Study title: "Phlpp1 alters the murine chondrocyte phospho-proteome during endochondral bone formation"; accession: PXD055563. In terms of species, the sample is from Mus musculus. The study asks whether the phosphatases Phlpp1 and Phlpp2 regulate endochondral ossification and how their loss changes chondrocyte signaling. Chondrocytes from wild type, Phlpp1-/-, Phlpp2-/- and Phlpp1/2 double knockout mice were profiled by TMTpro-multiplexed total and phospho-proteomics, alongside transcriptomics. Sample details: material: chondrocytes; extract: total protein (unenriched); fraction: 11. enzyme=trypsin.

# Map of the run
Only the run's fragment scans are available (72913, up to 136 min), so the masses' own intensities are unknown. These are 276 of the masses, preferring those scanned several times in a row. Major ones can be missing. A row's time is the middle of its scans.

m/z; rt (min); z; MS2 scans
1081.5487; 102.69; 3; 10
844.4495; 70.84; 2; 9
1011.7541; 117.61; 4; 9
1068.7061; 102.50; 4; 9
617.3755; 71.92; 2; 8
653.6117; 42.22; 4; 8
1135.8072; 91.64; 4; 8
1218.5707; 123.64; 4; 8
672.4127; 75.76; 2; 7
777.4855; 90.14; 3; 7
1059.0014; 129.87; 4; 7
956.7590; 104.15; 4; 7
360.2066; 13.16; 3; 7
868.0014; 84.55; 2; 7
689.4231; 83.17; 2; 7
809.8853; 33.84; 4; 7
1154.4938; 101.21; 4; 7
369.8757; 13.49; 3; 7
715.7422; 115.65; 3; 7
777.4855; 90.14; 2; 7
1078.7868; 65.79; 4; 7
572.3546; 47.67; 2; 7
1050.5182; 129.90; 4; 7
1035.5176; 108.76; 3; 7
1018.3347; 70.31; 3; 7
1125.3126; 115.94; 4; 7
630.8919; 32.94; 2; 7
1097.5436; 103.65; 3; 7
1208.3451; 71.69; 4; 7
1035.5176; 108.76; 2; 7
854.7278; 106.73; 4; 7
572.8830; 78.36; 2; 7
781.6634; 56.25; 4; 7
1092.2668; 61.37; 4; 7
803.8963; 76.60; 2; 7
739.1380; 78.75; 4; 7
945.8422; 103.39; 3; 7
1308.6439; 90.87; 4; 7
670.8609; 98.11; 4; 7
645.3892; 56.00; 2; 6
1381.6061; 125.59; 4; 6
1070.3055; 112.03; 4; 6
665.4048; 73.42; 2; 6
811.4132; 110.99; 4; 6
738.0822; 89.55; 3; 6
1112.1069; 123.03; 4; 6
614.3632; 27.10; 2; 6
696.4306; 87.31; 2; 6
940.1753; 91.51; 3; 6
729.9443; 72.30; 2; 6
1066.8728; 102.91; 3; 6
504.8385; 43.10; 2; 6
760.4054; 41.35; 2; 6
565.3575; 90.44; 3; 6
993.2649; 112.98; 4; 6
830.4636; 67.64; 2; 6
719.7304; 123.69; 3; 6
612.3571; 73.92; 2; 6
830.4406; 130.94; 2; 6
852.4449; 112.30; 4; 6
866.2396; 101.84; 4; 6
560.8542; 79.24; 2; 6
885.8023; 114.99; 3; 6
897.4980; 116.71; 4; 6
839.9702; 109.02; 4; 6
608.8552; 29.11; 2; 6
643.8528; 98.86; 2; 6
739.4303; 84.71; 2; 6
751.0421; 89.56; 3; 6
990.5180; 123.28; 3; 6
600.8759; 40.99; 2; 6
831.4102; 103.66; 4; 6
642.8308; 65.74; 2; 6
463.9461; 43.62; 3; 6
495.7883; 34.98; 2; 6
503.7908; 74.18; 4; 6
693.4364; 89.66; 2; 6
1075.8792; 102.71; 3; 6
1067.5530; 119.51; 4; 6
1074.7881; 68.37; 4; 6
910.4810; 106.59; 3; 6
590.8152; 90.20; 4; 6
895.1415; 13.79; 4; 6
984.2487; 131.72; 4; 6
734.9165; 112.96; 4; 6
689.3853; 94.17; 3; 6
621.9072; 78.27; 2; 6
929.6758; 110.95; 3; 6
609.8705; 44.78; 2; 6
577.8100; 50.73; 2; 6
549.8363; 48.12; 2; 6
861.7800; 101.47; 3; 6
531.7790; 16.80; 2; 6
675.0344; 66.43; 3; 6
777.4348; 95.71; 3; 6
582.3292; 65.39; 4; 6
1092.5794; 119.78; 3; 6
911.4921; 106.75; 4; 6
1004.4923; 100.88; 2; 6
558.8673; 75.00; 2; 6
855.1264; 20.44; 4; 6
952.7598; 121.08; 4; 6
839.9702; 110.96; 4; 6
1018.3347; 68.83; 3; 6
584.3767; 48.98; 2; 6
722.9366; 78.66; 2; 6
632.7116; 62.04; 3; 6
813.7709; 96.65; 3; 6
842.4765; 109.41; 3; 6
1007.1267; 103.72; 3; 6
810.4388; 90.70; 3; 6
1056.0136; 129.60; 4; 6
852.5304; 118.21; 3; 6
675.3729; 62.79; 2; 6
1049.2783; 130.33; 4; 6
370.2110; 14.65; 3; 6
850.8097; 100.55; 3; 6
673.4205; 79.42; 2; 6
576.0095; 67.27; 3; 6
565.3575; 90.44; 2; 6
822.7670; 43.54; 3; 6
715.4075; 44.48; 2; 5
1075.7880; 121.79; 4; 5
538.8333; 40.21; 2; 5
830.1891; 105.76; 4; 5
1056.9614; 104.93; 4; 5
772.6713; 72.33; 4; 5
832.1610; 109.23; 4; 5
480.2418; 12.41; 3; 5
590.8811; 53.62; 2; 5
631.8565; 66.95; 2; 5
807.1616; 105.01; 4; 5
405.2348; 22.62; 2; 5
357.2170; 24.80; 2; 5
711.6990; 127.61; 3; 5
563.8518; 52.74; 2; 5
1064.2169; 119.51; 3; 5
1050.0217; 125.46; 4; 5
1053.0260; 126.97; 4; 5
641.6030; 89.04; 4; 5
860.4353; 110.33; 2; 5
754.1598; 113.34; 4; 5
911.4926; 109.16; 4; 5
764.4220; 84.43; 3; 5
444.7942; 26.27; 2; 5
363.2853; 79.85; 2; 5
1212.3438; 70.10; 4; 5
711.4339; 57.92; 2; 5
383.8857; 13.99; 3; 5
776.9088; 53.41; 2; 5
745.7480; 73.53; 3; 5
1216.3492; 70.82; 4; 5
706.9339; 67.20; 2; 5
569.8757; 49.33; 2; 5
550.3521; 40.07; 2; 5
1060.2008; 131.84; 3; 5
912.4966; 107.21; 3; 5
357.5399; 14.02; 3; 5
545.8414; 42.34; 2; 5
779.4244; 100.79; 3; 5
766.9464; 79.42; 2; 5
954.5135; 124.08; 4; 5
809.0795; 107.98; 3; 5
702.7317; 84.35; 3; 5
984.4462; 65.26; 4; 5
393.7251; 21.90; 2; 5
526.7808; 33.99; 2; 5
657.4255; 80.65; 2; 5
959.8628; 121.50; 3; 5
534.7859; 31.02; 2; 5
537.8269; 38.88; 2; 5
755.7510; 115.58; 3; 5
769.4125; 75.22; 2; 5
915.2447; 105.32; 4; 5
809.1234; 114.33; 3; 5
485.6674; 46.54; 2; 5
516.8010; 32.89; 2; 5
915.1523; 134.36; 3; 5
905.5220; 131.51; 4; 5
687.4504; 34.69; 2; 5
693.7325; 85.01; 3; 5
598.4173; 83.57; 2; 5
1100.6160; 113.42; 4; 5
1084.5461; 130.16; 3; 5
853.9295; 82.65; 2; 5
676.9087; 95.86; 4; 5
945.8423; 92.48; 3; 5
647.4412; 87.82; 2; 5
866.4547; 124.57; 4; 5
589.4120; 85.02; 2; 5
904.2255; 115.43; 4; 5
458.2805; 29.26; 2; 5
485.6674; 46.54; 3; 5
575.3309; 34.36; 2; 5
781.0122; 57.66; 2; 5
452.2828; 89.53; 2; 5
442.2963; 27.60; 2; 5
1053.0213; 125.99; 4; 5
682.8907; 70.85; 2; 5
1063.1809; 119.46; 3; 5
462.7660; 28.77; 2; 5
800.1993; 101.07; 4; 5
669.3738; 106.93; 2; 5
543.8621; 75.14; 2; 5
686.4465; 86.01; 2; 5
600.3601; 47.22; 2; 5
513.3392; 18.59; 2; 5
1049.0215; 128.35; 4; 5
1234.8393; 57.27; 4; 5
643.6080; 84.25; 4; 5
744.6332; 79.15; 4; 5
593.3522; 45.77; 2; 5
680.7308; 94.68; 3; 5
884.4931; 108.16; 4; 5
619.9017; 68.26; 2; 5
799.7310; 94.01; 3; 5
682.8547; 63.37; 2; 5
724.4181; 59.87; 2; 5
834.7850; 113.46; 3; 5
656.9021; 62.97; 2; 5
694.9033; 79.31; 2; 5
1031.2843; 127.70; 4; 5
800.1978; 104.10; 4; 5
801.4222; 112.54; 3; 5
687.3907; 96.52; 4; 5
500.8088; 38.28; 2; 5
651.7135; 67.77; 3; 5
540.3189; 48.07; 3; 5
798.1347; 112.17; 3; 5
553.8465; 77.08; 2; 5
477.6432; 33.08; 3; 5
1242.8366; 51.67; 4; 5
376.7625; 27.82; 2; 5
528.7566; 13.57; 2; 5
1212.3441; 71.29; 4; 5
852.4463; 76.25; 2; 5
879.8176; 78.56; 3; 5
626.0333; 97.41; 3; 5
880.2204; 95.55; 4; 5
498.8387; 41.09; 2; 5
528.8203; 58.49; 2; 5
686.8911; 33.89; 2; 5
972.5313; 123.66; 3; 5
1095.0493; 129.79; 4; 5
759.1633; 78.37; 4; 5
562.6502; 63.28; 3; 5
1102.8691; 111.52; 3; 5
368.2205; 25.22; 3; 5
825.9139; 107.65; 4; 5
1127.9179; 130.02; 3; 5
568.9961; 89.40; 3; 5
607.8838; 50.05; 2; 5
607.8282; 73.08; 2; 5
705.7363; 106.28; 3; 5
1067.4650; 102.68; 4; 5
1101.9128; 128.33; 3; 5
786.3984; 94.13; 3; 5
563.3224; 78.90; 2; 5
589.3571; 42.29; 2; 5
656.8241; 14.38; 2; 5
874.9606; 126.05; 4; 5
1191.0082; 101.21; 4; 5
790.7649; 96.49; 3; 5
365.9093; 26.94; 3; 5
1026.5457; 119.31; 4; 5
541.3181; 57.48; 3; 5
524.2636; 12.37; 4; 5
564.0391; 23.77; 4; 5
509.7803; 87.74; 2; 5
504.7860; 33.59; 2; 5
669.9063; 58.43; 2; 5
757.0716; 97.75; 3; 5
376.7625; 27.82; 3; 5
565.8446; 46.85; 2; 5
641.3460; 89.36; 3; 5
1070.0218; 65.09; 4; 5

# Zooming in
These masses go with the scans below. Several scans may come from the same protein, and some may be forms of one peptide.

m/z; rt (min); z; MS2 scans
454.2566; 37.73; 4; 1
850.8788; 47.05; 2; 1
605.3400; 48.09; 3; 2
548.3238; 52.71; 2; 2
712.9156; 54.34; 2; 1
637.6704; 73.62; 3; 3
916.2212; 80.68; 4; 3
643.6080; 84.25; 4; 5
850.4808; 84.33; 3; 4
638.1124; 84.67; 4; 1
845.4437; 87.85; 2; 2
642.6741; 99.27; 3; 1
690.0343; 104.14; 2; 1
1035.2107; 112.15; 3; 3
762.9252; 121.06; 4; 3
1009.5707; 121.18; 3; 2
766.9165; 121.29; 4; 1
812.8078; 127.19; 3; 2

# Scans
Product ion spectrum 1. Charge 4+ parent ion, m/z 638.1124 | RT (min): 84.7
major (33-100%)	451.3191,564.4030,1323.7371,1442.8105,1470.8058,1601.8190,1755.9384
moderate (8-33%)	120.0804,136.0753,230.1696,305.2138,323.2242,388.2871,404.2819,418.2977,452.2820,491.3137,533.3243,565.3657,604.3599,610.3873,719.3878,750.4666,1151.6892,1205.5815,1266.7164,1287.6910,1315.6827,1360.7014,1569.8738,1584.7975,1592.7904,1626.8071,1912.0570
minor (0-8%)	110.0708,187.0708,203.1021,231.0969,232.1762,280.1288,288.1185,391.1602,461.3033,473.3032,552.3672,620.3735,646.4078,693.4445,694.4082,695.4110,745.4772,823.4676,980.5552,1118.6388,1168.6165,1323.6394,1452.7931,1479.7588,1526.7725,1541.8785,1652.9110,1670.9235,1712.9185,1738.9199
Best candidate: (+304.21)-IDADK(+304.21)DGFVTEGELK(+304.21)
How sure: 99%
Source protein: a variant or close relative of Calumenin (Calu, O35887)
Peak labels: {"F immonium": 120.0804, "int(DA)": 187.0708, "int(TE-CO)": 203.1021, "int(TE)": 231.0969, "int(TEG)": 288.1185, "whole tag": 305.2138, "b1": 418.2977, "y1": 451.3191, "b2": 533.3243, "y2": 564.4030, "b3": 604.3599, "y3": 693.4445, "b4": 719.3878, "y4": 750.4666, "y6": 980.5552, "b5": 1151.6892, "b6": 1266.7164, "b7": 1323.7371, "a8": 1442.8105, "b8-H2O": 1452.7931, "b8": 1470.8058, "a9": 1541.8785, "b9": 1569.8738, "b10-H2O": 1652.9110, "b10": 1670.9235}

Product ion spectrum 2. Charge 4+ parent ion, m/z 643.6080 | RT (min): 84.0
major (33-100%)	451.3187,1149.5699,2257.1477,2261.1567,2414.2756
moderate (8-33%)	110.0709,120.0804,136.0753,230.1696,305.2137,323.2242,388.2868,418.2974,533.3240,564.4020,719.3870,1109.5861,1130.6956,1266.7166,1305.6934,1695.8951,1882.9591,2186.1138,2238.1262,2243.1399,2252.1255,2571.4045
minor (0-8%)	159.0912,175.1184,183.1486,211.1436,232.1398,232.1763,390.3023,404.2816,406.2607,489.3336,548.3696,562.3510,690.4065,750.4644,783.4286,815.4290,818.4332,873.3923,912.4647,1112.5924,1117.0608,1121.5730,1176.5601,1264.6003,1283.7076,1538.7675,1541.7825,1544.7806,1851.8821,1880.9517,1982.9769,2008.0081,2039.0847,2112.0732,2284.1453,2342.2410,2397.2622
Best candidate: (+304.21)-IDADK(+304.21)DGFVTEGELK(+304.21) with a sodium ion in place of a proton (+21.982 Da) (unlocalised)
How sure: 40%
Source protein: a variant or close relative of Calumenin (Calu, O35887), if the peptide is right
Peak labels: {"F immonium": 120.0804, "whole tag": 305.2137, "a1": 390.3023, "b1": 418.2974, "y1": 451.3187, "b2": 533.3240, "y2": 564.4020, "b4": 719.3870, "b6": 1266.7166, "y9": 1305.6934, "b13": 2008.0081, "y13": 2039.0847, "prec": 2571.4045}

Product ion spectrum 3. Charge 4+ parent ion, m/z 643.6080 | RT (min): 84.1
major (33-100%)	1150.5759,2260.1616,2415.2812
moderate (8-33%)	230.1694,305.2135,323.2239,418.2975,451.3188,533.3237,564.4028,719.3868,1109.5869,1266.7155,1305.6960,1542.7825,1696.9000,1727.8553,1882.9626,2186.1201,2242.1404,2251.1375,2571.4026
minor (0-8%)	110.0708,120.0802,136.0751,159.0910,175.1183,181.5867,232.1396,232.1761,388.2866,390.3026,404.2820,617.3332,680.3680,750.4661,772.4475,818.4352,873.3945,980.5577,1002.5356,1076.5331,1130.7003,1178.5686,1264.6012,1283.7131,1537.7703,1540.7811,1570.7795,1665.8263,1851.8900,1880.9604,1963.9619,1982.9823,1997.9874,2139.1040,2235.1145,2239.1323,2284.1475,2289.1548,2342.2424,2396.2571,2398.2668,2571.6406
Compared with scan 1, this peptide measures about 21.98 Da heavier. The peaks in common include that scan's b1, b2, b4, b6, y1, y2 and y4. Moved by the same mass: scan 1's y6 to 1002.5356.
Best candidate: (+304.21)-IDADK(+304.21)DGFVTEGELK(+304.21), carrying a sodium ion in place of a proton (+21.982 Da) at an undetermined site
How sure: 90%
Source protein: a variant or close relative of Calumenin (Calu, O35887)
Peak labels: {"F immonium": 120.0802, "whole tag": 305.2135, "a1": 390.3026, "b1": 418.2975, "y1": 451.3188, "b2": 533.3237, "y2": 564.4028, "y13+++": 680.3680, "b4": 719.3868, "y4": 750.4661, "y6": 1002.5356, "b6": 1266.7155, "y9": 1305.6960, "prec": 2571.4026}

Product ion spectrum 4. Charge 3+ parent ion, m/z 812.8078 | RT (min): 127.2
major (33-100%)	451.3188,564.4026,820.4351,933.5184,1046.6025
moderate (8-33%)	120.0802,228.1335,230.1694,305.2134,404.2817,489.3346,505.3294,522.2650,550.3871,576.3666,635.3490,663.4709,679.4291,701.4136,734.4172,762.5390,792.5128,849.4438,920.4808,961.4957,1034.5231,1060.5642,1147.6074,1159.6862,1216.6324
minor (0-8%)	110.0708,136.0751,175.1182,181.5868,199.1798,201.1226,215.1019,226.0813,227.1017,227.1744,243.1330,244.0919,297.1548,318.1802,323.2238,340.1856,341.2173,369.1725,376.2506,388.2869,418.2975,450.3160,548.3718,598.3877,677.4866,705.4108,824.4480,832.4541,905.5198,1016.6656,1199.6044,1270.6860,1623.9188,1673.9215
Best candidate: (+304.21)-VTAEDLILIENELDIK(+304.21)
How sure: 99%
Source protein: Large ribosomal subunit protein bL21m (Mrpl21, Q9D1N9)
Peak labels: {"int(LI-CO)": 199.1798, "int(EN-H2O)": 226.0813, "int(LI)": 227.1744, "int(IE)": 243.1330, "int(EN)": 244.0919, "whole tag": 305.2134, "b1": 404.2817, "y1": 451.3188, "b2": 505.3294, "a3": 548.3718, "y2": 564.4026, "b3": 576.3666, "y3": 679.4291, "b4": 705.4108, "y4": 792.5128, "b5": 820.4351, "a6": 905.5198, "b6": 933.5184, "b7": 1046.6025, "y7-NH3": 1147.6074, "b8": 1159.6862}
Probable co-eluting peptide: (+304.21)-GC(+57.02)IVDANLSVLNLVIVK(+304.21), charge 3, m/z 812.49; its peaks: b2 522.2650, y2 550.3871, b3 635.3490, y3 663.4709, b4 734.4172, y4 762.5390, b5 849.4438, b6 920.4808, b7 1034.5231, b13 1673.9215

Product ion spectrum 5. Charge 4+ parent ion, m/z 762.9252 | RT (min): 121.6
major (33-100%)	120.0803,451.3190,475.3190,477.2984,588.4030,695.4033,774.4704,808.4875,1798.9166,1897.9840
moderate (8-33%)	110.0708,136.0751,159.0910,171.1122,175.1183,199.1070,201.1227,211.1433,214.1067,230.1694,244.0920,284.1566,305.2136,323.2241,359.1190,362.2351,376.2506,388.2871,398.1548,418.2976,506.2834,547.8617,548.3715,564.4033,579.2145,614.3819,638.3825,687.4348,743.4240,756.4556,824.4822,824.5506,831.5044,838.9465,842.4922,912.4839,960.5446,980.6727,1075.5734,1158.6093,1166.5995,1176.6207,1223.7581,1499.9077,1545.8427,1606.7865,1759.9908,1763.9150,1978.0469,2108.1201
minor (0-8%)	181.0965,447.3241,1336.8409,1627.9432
Best candidate: (+304.21)-ATPLSPTVTLSMSADVPLVVEYK(+304.21), carrying a sodium ion in place of a proton (+21.982 Da) at an undetermined site
How sure: 90%
Source protein: Proliferating cell nuclear antigen (Pcna, P17918)
Peak labels: {"Y immonium": 136.0751, "int(TP-CO)": 171.1122, "int(TP-H2O)": 181.0965, "int(TP)": 199.1070, "int(LS)": 201.1227, "int(PL)": 211.1433, "whole tag": 305.2136, "b1": 376.2506, "y1": 451.3190, "b2": 477.2984, "y2": 614.3819, "b4": 687.4348, "y3": 743.4240, "b5-H2O": 756.4556, "b5": 774.4704, "y4-H2O": 824.4822, "y12++": 838.9465, "y4": 842.4922, "y11": 1545.8427, "y13": 1763.9150, "b15": 1798.9166, "b16": 1897.9840, "y15": 1978.0469, "b18": 2108.1201}

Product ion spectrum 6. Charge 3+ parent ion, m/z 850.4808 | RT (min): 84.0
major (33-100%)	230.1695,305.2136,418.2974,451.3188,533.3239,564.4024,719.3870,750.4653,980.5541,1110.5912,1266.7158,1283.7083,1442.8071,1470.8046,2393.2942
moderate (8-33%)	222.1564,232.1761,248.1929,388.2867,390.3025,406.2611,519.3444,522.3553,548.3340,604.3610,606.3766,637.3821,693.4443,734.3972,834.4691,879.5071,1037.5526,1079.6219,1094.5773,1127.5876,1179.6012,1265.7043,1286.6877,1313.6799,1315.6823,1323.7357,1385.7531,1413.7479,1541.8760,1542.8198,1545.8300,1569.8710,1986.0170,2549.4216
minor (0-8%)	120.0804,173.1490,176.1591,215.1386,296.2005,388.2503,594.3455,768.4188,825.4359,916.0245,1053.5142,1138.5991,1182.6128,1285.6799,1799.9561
The same neutral mass as scan 1, in a different charge state. Recurring here: scan 1's b7, b8, b9, y1, y2, y3, y4 and y6.
Best candidate: (+304.21)-IDADK(+304.21)DGFVTEGELK(+304.21)
How sure: 99%
Source protein: a variant or close relative of Calumenin (Calu, O35887)
Peak labels: {"F immonium": 120.0804, "whole tag": 305.2136, "a1": 390.3025, "b1": 418.2974, "y1": 451.3188, "b2": 533.3239, "int(DK(+304.21))": 548.3340, "y2": 564.4024, "b3": 604.3610, "y3": 693.4443, "b4": 719.3870, "int(DADK(+304.21))": 734.3972, "y4": 750.4653, "y5": 879.5071, "y11++": 916.0245, "y6": 980.5541, "y7": 1079.6219, "y9-H2O": 1265.7043, "b6": 1266.7158, "y9": 1283.7083, "b7": 1323.7357, "a8": 1442.8071, "b8": 1470.8046, "a9": 1541.8760, "b9": 1569.8710, "b11": 1799.9561, "b13": 1986.0170, "prec": 2549.4216}

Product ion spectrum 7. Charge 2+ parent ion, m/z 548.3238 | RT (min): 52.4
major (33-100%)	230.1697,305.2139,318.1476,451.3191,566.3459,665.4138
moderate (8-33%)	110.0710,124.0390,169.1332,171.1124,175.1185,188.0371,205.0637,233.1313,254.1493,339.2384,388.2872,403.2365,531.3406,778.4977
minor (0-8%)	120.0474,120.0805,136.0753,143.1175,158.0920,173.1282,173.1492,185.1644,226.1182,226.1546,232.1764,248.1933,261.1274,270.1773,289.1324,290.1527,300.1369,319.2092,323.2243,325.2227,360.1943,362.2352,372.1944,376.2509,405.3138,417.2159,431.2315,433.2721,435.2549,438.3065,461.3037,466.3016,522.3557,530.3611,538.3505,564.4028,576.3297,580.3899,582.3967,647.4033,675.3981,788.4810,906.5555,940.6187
Best candidate: LGM(+15.99)IVDK(+304.21)
How sure: 98%
Source protein: a variant or close relative of Calumenin (Calu, O35887)
Peak labels: {"a2": 143.1175, "b2": 171.1124, "int(GM(+15.99))": 205.0637, "int(M(+15.99)I-CO)": 233.1313, "b3-CH4SO": 254.1493, "int(M(+15.99)I)": 261.1274, "a3": 290.1527, "b3-H2O": 300.1369, "whole tag": 305.2139, "b3": 318.1476, "int(M(+15.99)IV)": 360.1943, "a4": 403.2365, "int(GM(+15.99)IV)": 417.2159, "b4": 431.2315, "y1": 451.3191, "b5-CH4SO": 466.3016, "y2": 566.3459, "y3-H2O": 647.4033, "y3": 665.4138, "y4": 778.4977}

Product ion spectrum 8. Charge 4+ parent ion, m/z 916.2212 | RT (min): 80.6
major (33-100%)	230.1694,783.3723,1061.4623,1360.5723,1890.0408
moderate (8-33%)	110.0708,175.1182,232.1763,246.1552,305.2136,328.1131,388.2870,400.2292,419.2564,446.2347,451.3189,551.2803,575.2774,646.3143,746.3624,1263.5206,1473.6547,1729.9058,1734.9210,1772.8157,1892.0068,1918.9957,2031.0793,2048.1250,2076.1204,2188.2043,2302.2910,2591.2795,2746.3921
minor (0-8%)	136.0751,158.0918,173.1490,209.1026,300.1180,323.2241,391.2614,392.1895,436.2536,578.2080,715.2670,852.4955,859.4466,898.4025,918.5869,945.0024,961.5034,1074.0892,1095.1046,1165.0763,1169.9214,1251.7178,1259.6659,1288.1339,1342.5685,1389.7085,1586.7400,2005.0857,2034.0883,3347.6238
Best candidate: (+304.21)-MDK(+304.21)EETK(+304.21)DWILPSDYDHAEAEAR
How sure: 99%
Source protein: Calumenin (Calu, O35887)
Peak labels: {"H immonium": 110.0708, "Y immonium": 136.0751, "y1-NH3": 158.0918, "y1": 175.1182, "int(HA)": 209.1026, "y2": 246.1552, "int(PSD)": 300.1180, "whole tag": 305.2136, "y7++": 392.1895, "b1": 436.2536, "y4": 446.2347, "b2": 551.2803, "y5": 575.2774, "int(PSDYD)": 578.2080, "y6": 646.3143, "int(PSDYDH)": 715.2670, "y7": 783.3723, "y8": 898.4025, "y9": 1061.4623, "b10++": 1095.1046, "y11": 1263.5206, "y12-H2O": 1342.5685, "y12": 1360.5723, "y13": 1473.6547, "y14": 1586.7400, "y15": 1772.8157, "b8": 1890.0408, "a9": 2048.1250, "b9": 2076.1204, "b11": 2302.2910}

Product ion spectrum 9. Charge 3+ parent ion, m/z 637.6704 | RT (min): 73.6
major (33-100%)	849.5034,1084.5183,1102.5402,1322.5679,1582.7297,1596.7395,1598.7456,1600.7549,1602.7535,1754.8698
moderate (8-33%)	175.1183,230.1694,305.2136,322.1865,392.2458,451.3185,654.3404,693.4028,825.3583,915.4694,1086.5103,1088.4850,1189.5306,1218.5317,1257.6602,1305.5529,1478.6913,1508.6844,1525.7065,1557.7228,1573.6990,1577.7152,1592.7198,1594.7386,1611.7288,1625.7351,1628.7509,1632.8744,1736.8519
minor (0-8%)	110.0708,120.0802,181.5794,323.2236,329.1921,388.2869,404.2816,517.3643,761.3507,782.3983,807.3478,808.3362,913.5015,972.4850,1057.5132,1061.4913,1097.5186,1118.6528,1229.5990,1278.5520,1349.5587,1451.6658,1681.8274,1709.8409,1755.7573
Best candidate: (+304.21)-SFDQLTPEESK(+304.21) and a sodium ion in place of a proton (+21.982 Da), position not fixed by the fragments
How sure: 40%
Source protein: Calumenin (Calu, O35887), if the peptide is right
Peak labels: {"F immonium": 120.0802, "whole tag": 305.2136, "b1": 392.2458, "y1": 451.3185, "b3": 654.3404, "b4": 782.3983, "y5": 915.4694, "y8": 1257.6602}

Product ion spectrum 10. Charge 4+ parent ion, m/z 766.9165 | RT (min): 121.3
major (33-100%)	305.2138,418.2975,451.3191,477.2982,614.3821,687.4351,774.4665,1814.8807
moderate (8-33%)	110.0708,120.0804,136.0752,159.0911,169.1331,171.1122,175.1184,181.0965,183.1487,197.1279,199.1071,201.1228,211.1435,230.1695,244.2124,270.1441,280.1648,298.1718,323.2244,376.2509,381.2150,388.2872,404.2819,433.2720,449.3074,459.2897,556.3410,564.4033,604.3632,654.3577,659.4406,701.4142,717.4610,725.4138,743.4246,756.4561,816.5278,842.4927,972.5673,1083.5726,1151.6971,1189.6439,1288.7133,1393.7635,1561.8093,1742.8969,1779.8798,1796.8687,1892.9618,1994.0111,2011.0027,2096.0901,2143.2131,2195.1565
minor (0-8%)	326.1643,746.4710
Relative to scan 5, the neutral mass is about 15.97 Da heavier. The peaks in common include that scan's b1, b2, b4, b5, y1, y2, y3 and y4. Shifted by that mass: that scan's b15 to 1814.8807, y11 to 1561.8093, y13 to 1779.8798, y15 to 1994.0111.
Best candidate: (+304.21)-ATPLSPTVTLSMSADVPLVVEYK(+304.21) plus a calcium ion in place of two protons (+37.947 Da), site not determined
How sure: 90%
Source protein: Proliferating cell nuclear antigen (Pcna, P17918)
Peak labels: {"Y immonium": 136.0752, "int(VP-CO)": 169.1331, "int(TP-CO)": 171.1122, "int(TP-H2O)": 181.0965, "int(PL-CO)": 183.1487, "int(VP)": 197.1279, "int(TP)": 199.1071, "int(LS)": 201.1228, "int(PL)": 211.1435, "whole tag": 305.2138, "b1": 376.2509, "a2": 449.3074, "y1": 451.3191, "b2-H2O": 459.2897, "b2": 477.2982, "b3-H2O": 556.3410, "y2": 614.3821, "a4": 659.4406, "b4": 687.4351, "y3-H2O": 725.4138, "y3": 743.4246, "a5": 746.4710, "b5-H2O": 756.4561, "b5": 774.4665, "y4": 842.4927, "b7": 972.5673, "y7": 1151.6971, "y11": 1561.8093, "y13": 1779.8798, "b15-H2O": 1796.8687, "b15": 1814.8807, "y14": 1892.9618, "y15": 1994.0111, "b17": 2011.0027}

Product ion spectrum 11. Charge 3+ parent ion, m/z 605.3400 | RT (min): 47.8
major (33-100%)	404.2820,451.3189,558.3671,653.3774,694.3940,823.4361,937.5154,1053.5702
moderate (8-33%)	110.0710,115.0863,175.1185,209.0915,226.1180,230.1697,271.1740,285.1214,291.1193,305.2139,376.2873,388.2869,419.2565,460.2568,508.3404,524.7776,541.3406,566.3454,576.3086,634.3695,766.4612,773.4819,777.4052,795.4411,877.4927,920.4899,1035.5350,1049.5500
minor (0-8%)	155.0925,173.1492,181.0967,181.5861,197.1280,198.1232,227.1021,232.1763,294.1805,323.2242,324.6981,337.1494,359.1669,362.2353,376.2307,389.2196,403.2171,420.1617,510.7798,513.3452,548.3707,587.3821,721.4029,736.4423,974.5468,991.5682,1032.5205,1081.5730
Best candidate: (+304.21)-VHH(+15.99)EPQLSDK(+304.21)
How sure: 90%
Source protein: Calumenin (Calu, O35887)
Peak labels: {"H immonium": 110.0710, "int(PQ-CO)": 198.1232, "int(EP-H2O)": 209.0915, "int(PQ)": 226.1180, "int(EP)": 227.1021, "b2++": 271.1740, "int(HH(+15.99))": 291.1193, "whole tag": 305.2139, "a1": 376.2873, "b4-H2O++": 403.2171, "b1": 404.2820, "int(HH(+15.99)E)": 420.1617, "y1": 451.3189, "a2": 513.3452, "b6++": 524.7776, "b2": 541.3406, "y2": 566.3454, "y3": 653.3774, "b3": 694.3940, "y4": 766.4612, "a4": 795.4411, "b4": 823.4361, "y5-NH3": 877.4927, "b5": 920.4899, "y6-NH3": 974.5468, "y6": 991.5682}

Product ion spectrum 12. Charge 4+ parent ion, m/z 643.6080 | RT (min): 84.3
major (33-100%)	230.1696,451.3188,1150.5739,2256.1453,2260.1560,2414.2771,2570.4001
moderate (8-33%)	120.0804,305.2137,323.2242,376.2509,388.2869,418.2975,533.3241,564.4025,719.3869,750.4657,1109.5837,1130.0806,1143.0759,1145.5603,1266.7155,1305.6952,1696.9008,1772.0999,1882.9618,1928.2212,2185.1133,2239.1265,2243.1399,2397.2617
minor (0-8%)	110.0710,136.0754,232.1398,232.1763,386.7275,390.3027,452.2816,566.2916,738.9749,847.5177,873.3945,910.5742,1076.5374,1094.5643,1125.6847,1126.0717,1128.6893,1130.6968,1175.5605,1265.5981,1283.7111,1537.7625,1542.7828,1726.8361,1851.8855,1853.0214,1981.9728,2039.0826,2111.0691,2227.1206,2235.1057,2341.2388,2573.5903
The same precursor as scan 3 and at about the same time. The peaks in common include that scan's b1, b2, b4, b6, y1, y2, y4 and y9.
Best candidate: (+304.21)-IDADK(+304.21)DGFVTEGELK(+304.21) with a sodium ion in place of a proton (+21.982 Da) (unlocalised)
How sure: 90%
Source protein: a variant or close relative of Calumenin (Calu, O35887)
Peak labels: {"F immonium": 120.0804, "whole tag": 305.2137, "a1": 390.3027, "b1": 418.2975, "y1": 451.3188, "b2": 533.3241, "y2": 564.4025, "b4": 719.3869, "y4": 750.4657, "b6": 1266.7155, "y9": 1305.6952, "y11": 1853.0214, "y13": 2039.0826}

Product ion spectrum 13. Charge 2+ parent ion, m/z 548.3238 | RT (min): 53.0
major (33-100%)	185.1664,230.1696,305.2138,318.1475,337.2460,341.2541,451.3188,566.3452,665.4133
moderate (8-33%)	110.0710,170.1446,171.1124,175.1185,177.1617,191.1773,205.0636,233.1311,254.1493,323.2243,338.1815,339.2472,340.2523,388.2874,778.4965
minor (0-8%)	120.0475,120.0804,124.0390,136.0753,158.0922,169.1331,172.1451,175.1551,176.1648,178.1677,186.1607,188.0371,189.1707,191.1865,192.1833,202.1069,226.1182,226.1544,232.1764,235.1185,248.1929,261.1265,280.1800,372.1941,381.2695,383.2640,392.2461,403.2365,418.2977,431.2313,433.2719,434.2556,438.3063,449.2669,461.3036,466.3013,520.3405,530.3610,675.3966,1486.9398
The same precursor as scan 7. The peaks in common include scan 7's b2, b3, b4, y1, y2, y3 and y4.
Best candidate: LGM(+15.99)IVDK(+304.21)
How sure: 99%
Source protein: a variant or close relative of Calumenin (Calu, O35887)
Peak labels: {"b2": 171.1124, "b3-CH4SO": 254.1493, "whole tag": 305.2138, "b3": 318.1475, "a4": 403.2365, "b4": 431.2313, "y1": 451.3188, "b5-CH4SO": 466.3013, "y2": 566.3452, "y3": 665.4133, "y4": 778.4965}

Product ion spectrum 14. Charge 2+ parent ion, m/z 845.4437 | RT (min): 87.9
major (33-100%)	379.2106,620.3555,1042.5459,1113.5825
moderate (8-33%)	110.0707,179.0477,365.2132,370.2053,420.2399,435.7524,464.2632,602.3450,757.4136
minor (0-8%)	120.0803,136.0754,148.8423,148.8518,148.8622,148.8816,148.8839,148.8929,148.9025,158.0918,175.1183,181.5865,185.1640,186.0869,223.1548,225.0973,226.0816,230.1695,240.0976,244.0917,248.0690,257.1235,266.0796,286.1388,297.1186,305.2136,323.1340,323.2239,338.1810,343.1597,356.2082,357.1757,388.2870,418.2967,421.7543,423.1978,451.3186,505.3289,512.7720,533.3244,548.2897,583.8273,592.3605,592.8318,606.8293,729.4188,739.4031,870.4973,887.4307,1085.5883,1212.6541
Best candidate: (+304.21)-DLSHIGDAVVISC(+57.02)
How sure: 99%
Source protein: Proliferating cell nuclear antigen (Pcna, P17918)
Peak labels: {"H immonium": 110.0707, "y1": 179.0477, "int(SH)": 225.0973, "int(GDA)": 244.0917, "y2-H2O": 248.0690, "y2": 266.0796, "int(IGD)": 286.1388, "whole tag": 305.2136, "int(LSH)": 338.1810, "int(GDAV)": 343.1597, "int(IGDA)": 357.1757, "b1": 420.2399, "int(HIGD)": 423.1978, "b6++": 464.2632, "a2": 505.3289, "b7-H2O++": 512.7720, "b2": 533.3244, "b8-H2O++": 548.2897, "a3": 592.3605, "b3-H2O": 602.3450, "b9++": 606.8293, "b3": 620.3555, "a4": 729.4188, "b4-H2O": 739.4031, "b4": 757.4136, "b5": 870.4973, "b7": 1042.5459, "a8": 1085.5883, "b8": 1113.5825, "b9": 1212.6541}

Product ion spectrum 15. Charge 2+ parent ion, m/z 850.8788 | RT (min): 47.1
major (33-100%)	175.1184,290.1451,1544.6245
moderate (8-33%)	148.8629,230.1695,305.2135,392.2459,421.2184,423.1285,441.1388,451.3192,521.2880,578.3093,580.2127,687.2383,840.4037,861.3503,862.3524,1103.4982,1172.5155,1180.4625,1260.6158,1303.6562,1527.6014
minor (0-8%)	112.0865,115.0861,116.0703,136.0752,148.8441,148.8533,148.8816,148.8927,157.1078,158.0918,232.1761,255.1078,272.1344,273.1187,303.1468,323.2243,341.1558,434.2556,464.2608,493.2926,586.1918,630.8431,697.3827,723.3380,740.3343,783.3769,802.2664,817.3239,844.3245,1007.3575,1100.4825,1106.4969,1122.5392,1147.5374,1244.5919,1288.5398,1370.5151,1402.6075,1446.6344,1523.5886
Best candidate: (+304.21)-SEGFDTYRC(+47.98)DR
How sure: 90%
Source protein: Proliferating cell nuclear antigen (Pcna, P17918)
Peak labels: {"R-NH3 immonium": 112.0865, "Y immonium": 136.0752, "y1-H2O": 157.1078, "y1-NH3": 158.0918, "y1": 175.1184, "y2-H2O": 272.1344, "y2-NH3": 273.1187, "y2": 290.1451, "whole tag": 305.2135, "b1": 392.2459, "int(TYR)": 421.2184, "y3-H2O": 423.1285, "y3": 441.1388, "a2": 493.2926, "b2": 521.2880, "b3": 578.3093, "y4-NH3": 580.2127, "int(YRC(+47.98)D)": 586.1918, "b5": 840.4037, "y6-NH3": 844.3245, "y6": 861.3503, "y9": 1180.4625, "b8": 1260.6158}

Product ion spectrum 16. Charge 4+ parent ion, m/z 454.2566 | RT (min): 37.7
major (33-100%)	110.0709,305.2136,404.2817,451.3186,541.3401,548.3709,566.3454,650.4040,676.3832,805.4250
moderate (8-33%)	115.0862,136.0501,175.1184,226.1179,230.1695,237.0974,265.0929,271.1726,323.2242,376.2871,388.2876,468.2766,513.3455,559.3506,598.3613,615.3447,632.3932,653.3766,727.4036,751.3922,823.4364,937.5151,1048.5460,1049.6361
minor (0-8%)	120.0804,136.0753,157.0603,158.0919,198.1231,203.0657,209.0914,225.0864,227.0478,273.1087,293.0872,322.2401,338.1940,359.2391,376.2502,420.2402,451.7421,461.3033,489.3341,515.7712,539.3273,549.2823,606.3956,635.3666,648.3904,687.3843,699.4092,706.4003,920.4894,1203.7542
Same neutral mass as scan 11, in a different charge state, but 10 min earlier. The peaks in common include that scan's b1, b2, b2++, b4, b5, y1, y2 and y3.
Best candidate: (+304.21)-VHH(+15.99)EPQLSDK(+304.21)
How sure: 70%
Source protein: Calumenin (Calu, O35887), if the peptide is right
Peak labels: {"H immonium": 110.0709, "int(PQ-CO)": 198.1231, "int(SD)": 203.0657, "int(PQ)": 226.1179, "b2++": 271.1726, "whole tag": 305.2136, "a1": 376.2871, "b1": 404.2817, "y1": 451.3186, "b5-H2O++": 451.7421, "a2": 513.3455, "b6-H2O++": 515.7712, "b2": 541.3401, "y2": 566.3454, "y3-H2O": 635.3666, "y3": 653.3766, "b3-H2O": 676.3832, "b4-H2O": 805.4250, "b4": 823.4364, "b5": 920.4894, "b6": 1048.5460}

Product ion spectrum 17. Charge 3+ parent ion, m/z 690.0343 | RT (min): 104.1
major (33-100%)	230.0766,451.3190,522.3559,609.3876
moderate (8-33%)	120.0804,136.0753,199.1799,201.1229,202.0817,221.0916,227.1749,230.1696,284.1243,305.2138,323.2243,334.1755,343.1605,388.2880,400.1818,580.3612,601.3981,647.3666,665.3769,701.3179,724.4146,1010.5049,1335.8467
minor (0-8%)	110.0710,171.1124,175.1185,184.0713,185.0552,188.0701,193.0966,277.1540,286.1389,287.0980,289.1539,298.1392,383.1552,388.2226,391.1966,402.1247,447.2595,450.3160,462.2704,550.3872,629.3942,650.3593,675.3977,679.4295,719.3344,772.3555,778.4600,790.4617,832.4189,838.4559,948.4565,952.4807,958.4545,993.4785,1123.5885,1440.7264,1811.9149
Best candidate: NDLGVGYLLLGDNDSAK(+304.21)
How sure: 99%
Source protein: Aspartyl/asparaginyl beta-hydroxylase (Asph, Q8BSY0)
Peak labels: {"Y immonium": 136.0753, "int(LG)": 171.1124, "int(GY-CO)": 193.0966, "int(LL-CO)": 199.1799, "a2": 202.0817, "int(GY)": 221.0916, "int(LL)": 227.1749, "b2": 230.0766, "int(YL)": 277.1540, "int(DLG)": 286.1389, "int(GDN)": 287.0980, "whole tag": 305.2138, "int(GYL)": 334.1755, "b3": 343.1605, "b4-NH3": 383.1552, "b4": 400.1818, "int(GDND)": 402.1247, "int(GYLL)": 447.2595, "y1": 451.3190, "y2": 522.3559, "y3": 609.3876, "b7-H2O": 701.3179, "b7": 719.3344, "y4": 724.4146, "b8": 832.4189, "y5": 838.4559, "y7-NH3": 993.4785, "y7": 1010.5049, "y8": 1123.5885}

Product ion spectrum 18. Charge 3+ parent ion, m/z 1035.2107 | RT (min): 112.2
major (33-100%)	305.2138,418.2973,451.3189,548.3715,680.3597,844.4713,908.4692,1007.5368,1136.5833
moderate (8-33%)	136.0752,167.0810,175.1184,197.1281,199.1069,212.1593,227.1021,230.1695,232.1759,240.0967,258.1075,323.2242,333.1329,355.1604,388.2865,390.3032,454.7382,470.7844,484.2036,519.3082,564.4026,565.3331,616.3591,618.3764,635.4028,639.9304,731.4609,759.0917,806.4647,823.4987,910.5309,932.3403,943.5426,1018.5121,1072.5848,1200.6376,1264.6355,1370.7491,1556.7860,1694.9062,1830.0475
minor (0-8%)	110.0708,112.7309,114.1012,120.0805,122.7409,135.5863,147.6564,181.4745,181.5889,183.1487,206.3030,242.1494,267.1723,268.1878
Best candidate: (+304.21)-LM(+15.99)DLDVEQLGIPEQEYSC(+57.02)VIK(+304.21)
How sure: 99%
Source protein: Proliferating cell nuclear antigen (Pcna, P17918)
Peak labels: {"Y immonium": 136.0752, "int(PE-CO)": 199.1069, "int(PE)": 227.1021, "int(EQ-H2O)": 240.0967, "int(QL)": 242.1494, "int(EQ)": 258.1075, "whole tag": 305.2138, "int(PEQ)": 355.1604, "a1": 390.3032, "b1": 418.2973, "y1": 451.3189, "int(PEQE)": 484.2036, "y2": 564.4026, "b2": 565.3331, "b3-CH4SO": 616.3591, "b3": 680.3597, "y4": 823.4987, "b5-CH4SO": 844.4713, "b5": 908.4692, "y5": 910.5309, "b6-CH4SO": 943.5426, "b6": 1007.5368, "b7-CH4SO": 1072.5848, "b7": 1136.5833, "b8-CH4SO": 1200.6376, "b8": 1264.6355, "b10-CH4SO": 1370.7491, "y10": 1556.7860}

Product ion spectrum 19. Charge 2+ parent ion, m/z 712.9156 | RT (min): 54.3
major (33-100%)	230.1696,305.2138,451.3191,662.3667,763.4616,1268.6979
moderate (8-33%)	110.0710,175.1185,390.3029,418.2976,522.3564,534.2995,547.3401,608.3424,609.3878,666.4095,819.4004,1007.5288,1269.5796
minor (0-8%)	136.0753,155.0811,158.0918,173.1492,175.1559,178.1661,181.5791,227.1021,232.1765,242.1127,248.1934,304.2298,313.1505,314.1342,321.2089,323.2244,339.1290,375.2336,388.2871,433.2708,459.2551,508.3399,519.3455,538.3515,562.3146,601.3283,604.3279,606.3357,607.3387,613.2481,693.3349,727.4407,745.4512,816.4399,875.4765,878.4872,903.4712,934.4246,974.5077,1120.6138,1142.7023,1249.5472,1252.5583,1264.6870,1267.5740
Best candidate: (+304.21)-IEDPGSAK(+304.21)
How sure: 99%
Source protein: Macrophage colony-stimulating factor 1 (Csf1, P07141)
Peak labels: {"int(PG)": 155.0811, "int(PGS)": 242.1127, "whole tag": 305.2138, "int(PGSA)": 313.1505, "a1": 390.3029, "b1": 418.2976, "y1": 451.3191, "a2": 519.3455, "y2": 522.3564, "b2": 547.3401, "y3": 609.3878, "b3": 662.3667, "y4": 666.4095, "y5-H2O": 745.4512, "y5": 763.4616, "b5": 816.4399, "a6": 875.4765, "y6": 878.4872, "b6": 903.4712, "b7": 974.5077, "y7": 1007.5288}

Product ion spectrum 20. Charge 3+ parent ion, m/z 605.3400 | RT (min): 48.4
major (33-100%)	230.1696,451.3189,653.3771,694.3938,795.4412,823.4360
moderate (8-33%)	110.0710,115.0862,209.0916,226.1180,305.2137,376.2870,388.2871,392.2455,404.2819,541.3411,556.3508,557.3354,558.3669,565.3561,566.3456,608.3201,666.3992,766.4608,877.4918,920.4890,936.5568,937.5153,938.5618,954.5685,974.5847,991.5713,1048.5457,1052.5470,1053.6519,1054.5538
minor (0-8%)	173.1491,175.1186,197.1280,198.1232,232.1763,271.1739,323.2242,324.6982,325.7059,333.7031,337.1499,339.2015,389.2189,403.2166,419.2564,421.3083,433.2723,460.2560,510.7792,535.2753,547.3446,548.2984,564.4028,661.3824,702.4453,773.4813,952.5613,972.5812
The same precursor as scan 11. The peaks in common include scan 11's b3, b4, b5, y1, y2, y3, y4 and y6.
Best candidate: (+304.21)-VHH(+15.99)EPQLSDK(+304.21)
How sure: 60%
Other candidates: (+304.21)-VH(+15.99)HEPQLSDK(+304.21) 15%
Source protein: Calumenin (Calu, O35887), if the peptide is right
Peak labels for the leading candidate: {"H immonium": 110.0710, "int(PQ-CO)": 198.1232, "int(PQ)": 226.1180, "b2++": 271.1739, "whole tag": 305.2137, "int(PQL)": 339.2015, "a1": 376.2870, "b4-H2O++": 403.2166, "b1": 404.2819, "y1": 451.3189, "b2": 541.3411, "y2": 566.3456, "y3": 653.3771, "a3": 666.3992, "b3": 694.3938, "y4": 766.4608, "a4": 795.4412, "b4": 823.4360, "y5-NH3": 877.4918, "b5": 920.4890, "y6": 991.5713, "b6": 1048.5457}

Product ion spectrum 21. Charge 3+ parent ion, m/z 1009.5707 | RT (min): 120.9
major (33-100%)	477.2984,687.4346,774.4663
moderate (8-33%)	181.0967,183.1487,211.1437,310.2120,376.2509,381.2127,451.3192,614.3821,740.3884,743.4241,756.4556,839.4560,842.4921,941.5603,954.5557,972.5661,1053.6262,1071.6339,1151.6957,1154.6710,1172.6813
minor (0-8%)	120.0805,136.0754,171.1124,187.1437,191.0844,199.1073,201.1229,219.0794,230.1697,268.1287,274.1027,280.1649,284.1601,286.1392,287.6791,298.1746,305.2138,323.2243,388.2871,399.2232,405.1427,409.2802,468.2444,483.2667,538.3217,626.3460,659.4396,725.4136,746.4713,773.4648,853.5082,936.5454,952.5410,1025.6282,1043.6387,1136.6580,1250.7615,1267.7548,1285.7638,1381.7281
Relative to scan 5, the neutral mass is about 21.98 Da lighter. Shared peaks include scan 5's b1, b2, b4, b5, y1, y2, y3 and y4.
Best candidate: (+304.21)-ATPLSPTVTLSMSADVPLVVEYK(+304.21)
How sure: 99%
Source protein: Proliferating cell nuclear antigen (Pcna, P17918)
Peak labels: {"Y immonium": 136.0754, "int(TP-CO)": 171.1124, "int(TP-H2O)": 181.0967, "int(PL-CO)": 183.1487, "int(SM-CO)": 191.0844, "int(TP)": 199.1073, "int(LS)": 201.1229, "int(PL)": 211.1437, "int(SM)": 219.0794, "int(SPT-H2O)": 268.1287, "int(SAD)": 274.1027, "int(PLS-H2O)": 280.1649, "int(SPT)": 286.1392, "int(PLS)": 298.1746, "whole tag": 305.2138, "int(VPL)": 310.2120, "b1": 376.2509, "int(TPLS)": 399.2232, "int(MSAD)": 405.1427, "int(VPLV)": 409.2802, "y1": 451.3192, "b2": 477.2984, "int(PLVVE)": 538.3217, "y2": 614.3821, "a4": 659.4396, "b4": 687.4346, "y3-H2O": 725.4136, "y3": 743.4241, "a5": 746.4713, "b5-H2O": 756.4556, "b5": 774.4663, "y4": 842.4921, "b6-H2O": 853.5082, "y5": 941.5603, "b7-H2O": 954.5557, "b7": 972.5661, "a8": 1043.6387, "b8-H2O": 1053.6262, "b8": 1071.6339, "y7": 1151.6957, "b9-H2O": 1154.6710, "b9": 1172.6813, "y8": 1250.7615, "b10-H2O": 1267.7548, "b10": 1285.7638}

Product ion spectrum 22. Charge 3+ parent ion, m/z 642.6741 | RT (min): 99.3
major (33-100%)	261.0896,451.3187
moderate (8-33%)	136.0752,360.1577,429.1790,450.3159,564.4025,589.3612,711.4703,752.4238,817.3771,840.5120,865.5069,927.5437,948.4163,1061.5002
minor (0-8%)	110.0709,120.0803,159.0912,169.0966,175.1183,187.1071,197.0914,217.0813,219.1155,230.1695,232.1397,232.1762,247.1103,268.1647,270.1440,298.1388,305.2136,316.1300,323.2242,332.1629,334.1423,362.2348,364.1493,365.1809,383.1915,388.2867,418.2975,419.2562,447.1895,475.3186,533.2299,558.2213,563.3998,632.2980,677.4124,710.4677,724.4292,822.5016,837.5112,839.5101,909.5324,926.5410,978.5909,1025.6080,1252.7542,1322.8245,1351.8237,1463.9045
Best candidate: (+304.21)-GLNYIIMGQVGEDGR
How sure: 99%
Source protein: Procollagen C-endopeptidase enhancer 2 (Pcolce2, Q8R4W6)
Peak labels: {"Y immonium": 136.0752, "y1": 175.1183, "y2": 232.1397, "whole tag": 305.2136, "b1": 362.2348, "b2": 475.3186, "y5": 533.2299, "b3": 589.3612, "y6": 632.2980, "a4": 724.4292, "b4": 752.4238, "y8": 817.3771, "a5": 837.5112, "b5": 865.5069, "y9": 948.4163, "b6": 978.5909, "y10": 1061.5002}

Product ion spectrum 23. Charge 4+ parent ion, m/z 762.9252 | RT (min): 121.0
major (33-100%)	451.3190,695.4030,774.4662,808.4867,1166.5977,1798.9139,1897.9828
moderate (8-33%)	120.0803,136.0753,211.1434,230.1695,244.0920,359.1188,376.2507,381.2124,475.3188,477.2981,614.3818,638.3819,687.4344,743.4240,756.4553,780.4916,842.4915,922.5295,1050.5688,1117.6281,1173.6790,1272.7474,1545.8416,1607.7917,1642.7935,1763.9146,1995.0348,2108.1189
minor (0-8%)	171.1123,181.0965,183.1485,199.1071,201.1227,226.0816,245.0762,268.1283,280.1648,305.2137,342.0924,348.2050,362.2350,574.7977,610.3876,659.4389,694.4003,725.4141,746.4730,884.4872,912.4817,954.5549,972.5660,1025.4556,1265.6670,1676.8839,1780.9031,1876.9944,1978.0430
Same precursor as scan 5. The peaks in common include that scan's b18, y1, y2, y3, y4, y11, y13 and y15.
Best candidate: (+304.21)-ATPLSPTVTLSMSADVPLVVEYK(+304.21) with a sodium ion in place of a proton (+21.982 Da) (unlocalised)
How sure: 90%
Source protein: Proliferating cell nuclear antigen (Pcna, P17918)
Peak labels: {"Y immonium": 136.0753, "int(TP-CO)": 171.1123, "int(TP-H2O)": 181.0965, "int(PL-CO)": 183.1485, "int(TP)": 199.1071, "int(LS)": 201.1227, "int(PL)": 211.1434, "whole tag": 305.2137, "b1": 376.2507, "y1": 451.3190, "b2": 477.2981, "y2": 614.3818, "a4": 659.4389, "b4": 687.4344, "y3-H2O": 725.4141, "y3": 743.4240, "a5": 746.4730, "b5-H2O": 756.4553, "b5": 774.4662, "y4": 842.4915, "b7-H2O": 954.5549, "b7": 972.5660, "y11": 1545.8416, "y12": 1676.8839, "y13": 1763.9146, "b15-H2O": 1780.9031, "b15": 1798.9139, "y14": 1876.9944, "b16": 1897.9828, "y15": 1978.0430, "b17": 1995.0348, "b18": 2108.1189}

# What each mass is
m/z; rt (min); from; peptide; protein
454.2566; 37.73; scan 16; (+304.21)-VHH(+15.99)EPQLSDK(+304.21) (uncertain); Calu, if the peptide is right
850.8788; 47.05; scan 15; (+304.21)-SEGFDTYRC(+47.98)DR; Pcna
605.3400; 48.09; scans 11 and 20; (+304.21)-VHH(+15.99)EPQLSDK(+304.21); Calu
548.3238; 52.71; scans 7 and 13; LGM(+15.99)IVDK(+304.21); a variant or close relative of Calu
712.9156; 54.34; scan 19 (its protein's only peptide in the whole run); (+304.21)-IEDPGSAK(+304.21); Csf1 (rests on one peptide)
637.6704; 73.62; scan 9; (+304.21)-SFDQLTPEESK(+304.21) and a sodium ion in place of a proton (+21.982 Da), position not fixed by the fragments (only a guess); Calu, if the peptide is right
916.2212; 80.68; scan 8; (+304.21)-MDK(+304.21)EETK(+304.21)DWILPSDYDHAEAEAR; Calu
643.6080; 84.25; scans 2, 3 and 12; (+304.21)-IDADK(+304.21)DGFVTEGELK(+304.21) + a sodium ion in place of a proton (+21.982 Da) (site open); a variant or close relative of Calu
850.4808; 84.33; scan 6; (+304.21)-IDADK(+304.21)DGFVTEGELK(+304.21); a variant or close relative of Calu
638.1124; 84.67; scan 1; (+304.21)-IDADK(+304.21)DGFVTEGELK(+304.21); a variant or close relative of Calu
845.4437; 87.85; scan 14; (+304.21)-DLSHIGDAVVISC(+57.02); Pcna
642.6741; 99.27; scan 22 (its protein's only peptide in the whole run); (+304.21)-GLNYIIMGQVGEDGR; Pcolce2 (rests on one peptide)
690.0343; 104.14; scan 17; NDLGVGYLLLGDNDSAK(+304.21); Asph
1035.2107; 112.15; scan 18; (+304.21)-LM(+15.99)DLDVEQLGIPEQEYSC(+57.02)VIK(+304.21); Pcna
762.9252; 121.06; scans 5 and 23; (+304.21)-ATPLSPTVTLSMSADVPLVVEYK(+304.21) and a sodium ion in place of a proton (+21.982 Da), position not fixed by the fragments; Pcna
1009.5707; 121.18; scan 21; (+304.21)-ATPLSPTVTLSMSADVPLVVEYK(+304.21); Pcna
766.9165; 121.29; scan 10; (+304.21)-ATPLSPTVTLSMSADVPLVVEYK(+304.21) plus a calcium ion in place of two protons (+37.947 Da), site not determined; Pcna
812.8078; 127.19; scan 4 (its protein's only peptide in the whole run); (+304.21)-VTAEDLILIENELDIK(+304.21); Mrpl21 (rests on one peptide)

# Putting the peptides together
- Scans 1, 3, 6, 7, 8, 11, 12 and 13: 4 peptides of Calumenin (Calu, O35887) or of its close relatives. Scans 2, 9, 16 and 20 may belong here too.
- Scans 5, 10, 14, 15, 18, 21 and 23: 4 peptides of Proliferating cell nuclear antigen (Pcna, P17918). These scans cover residues 54-64, 118-138, 150-162 and 218-240 of its 261 residues.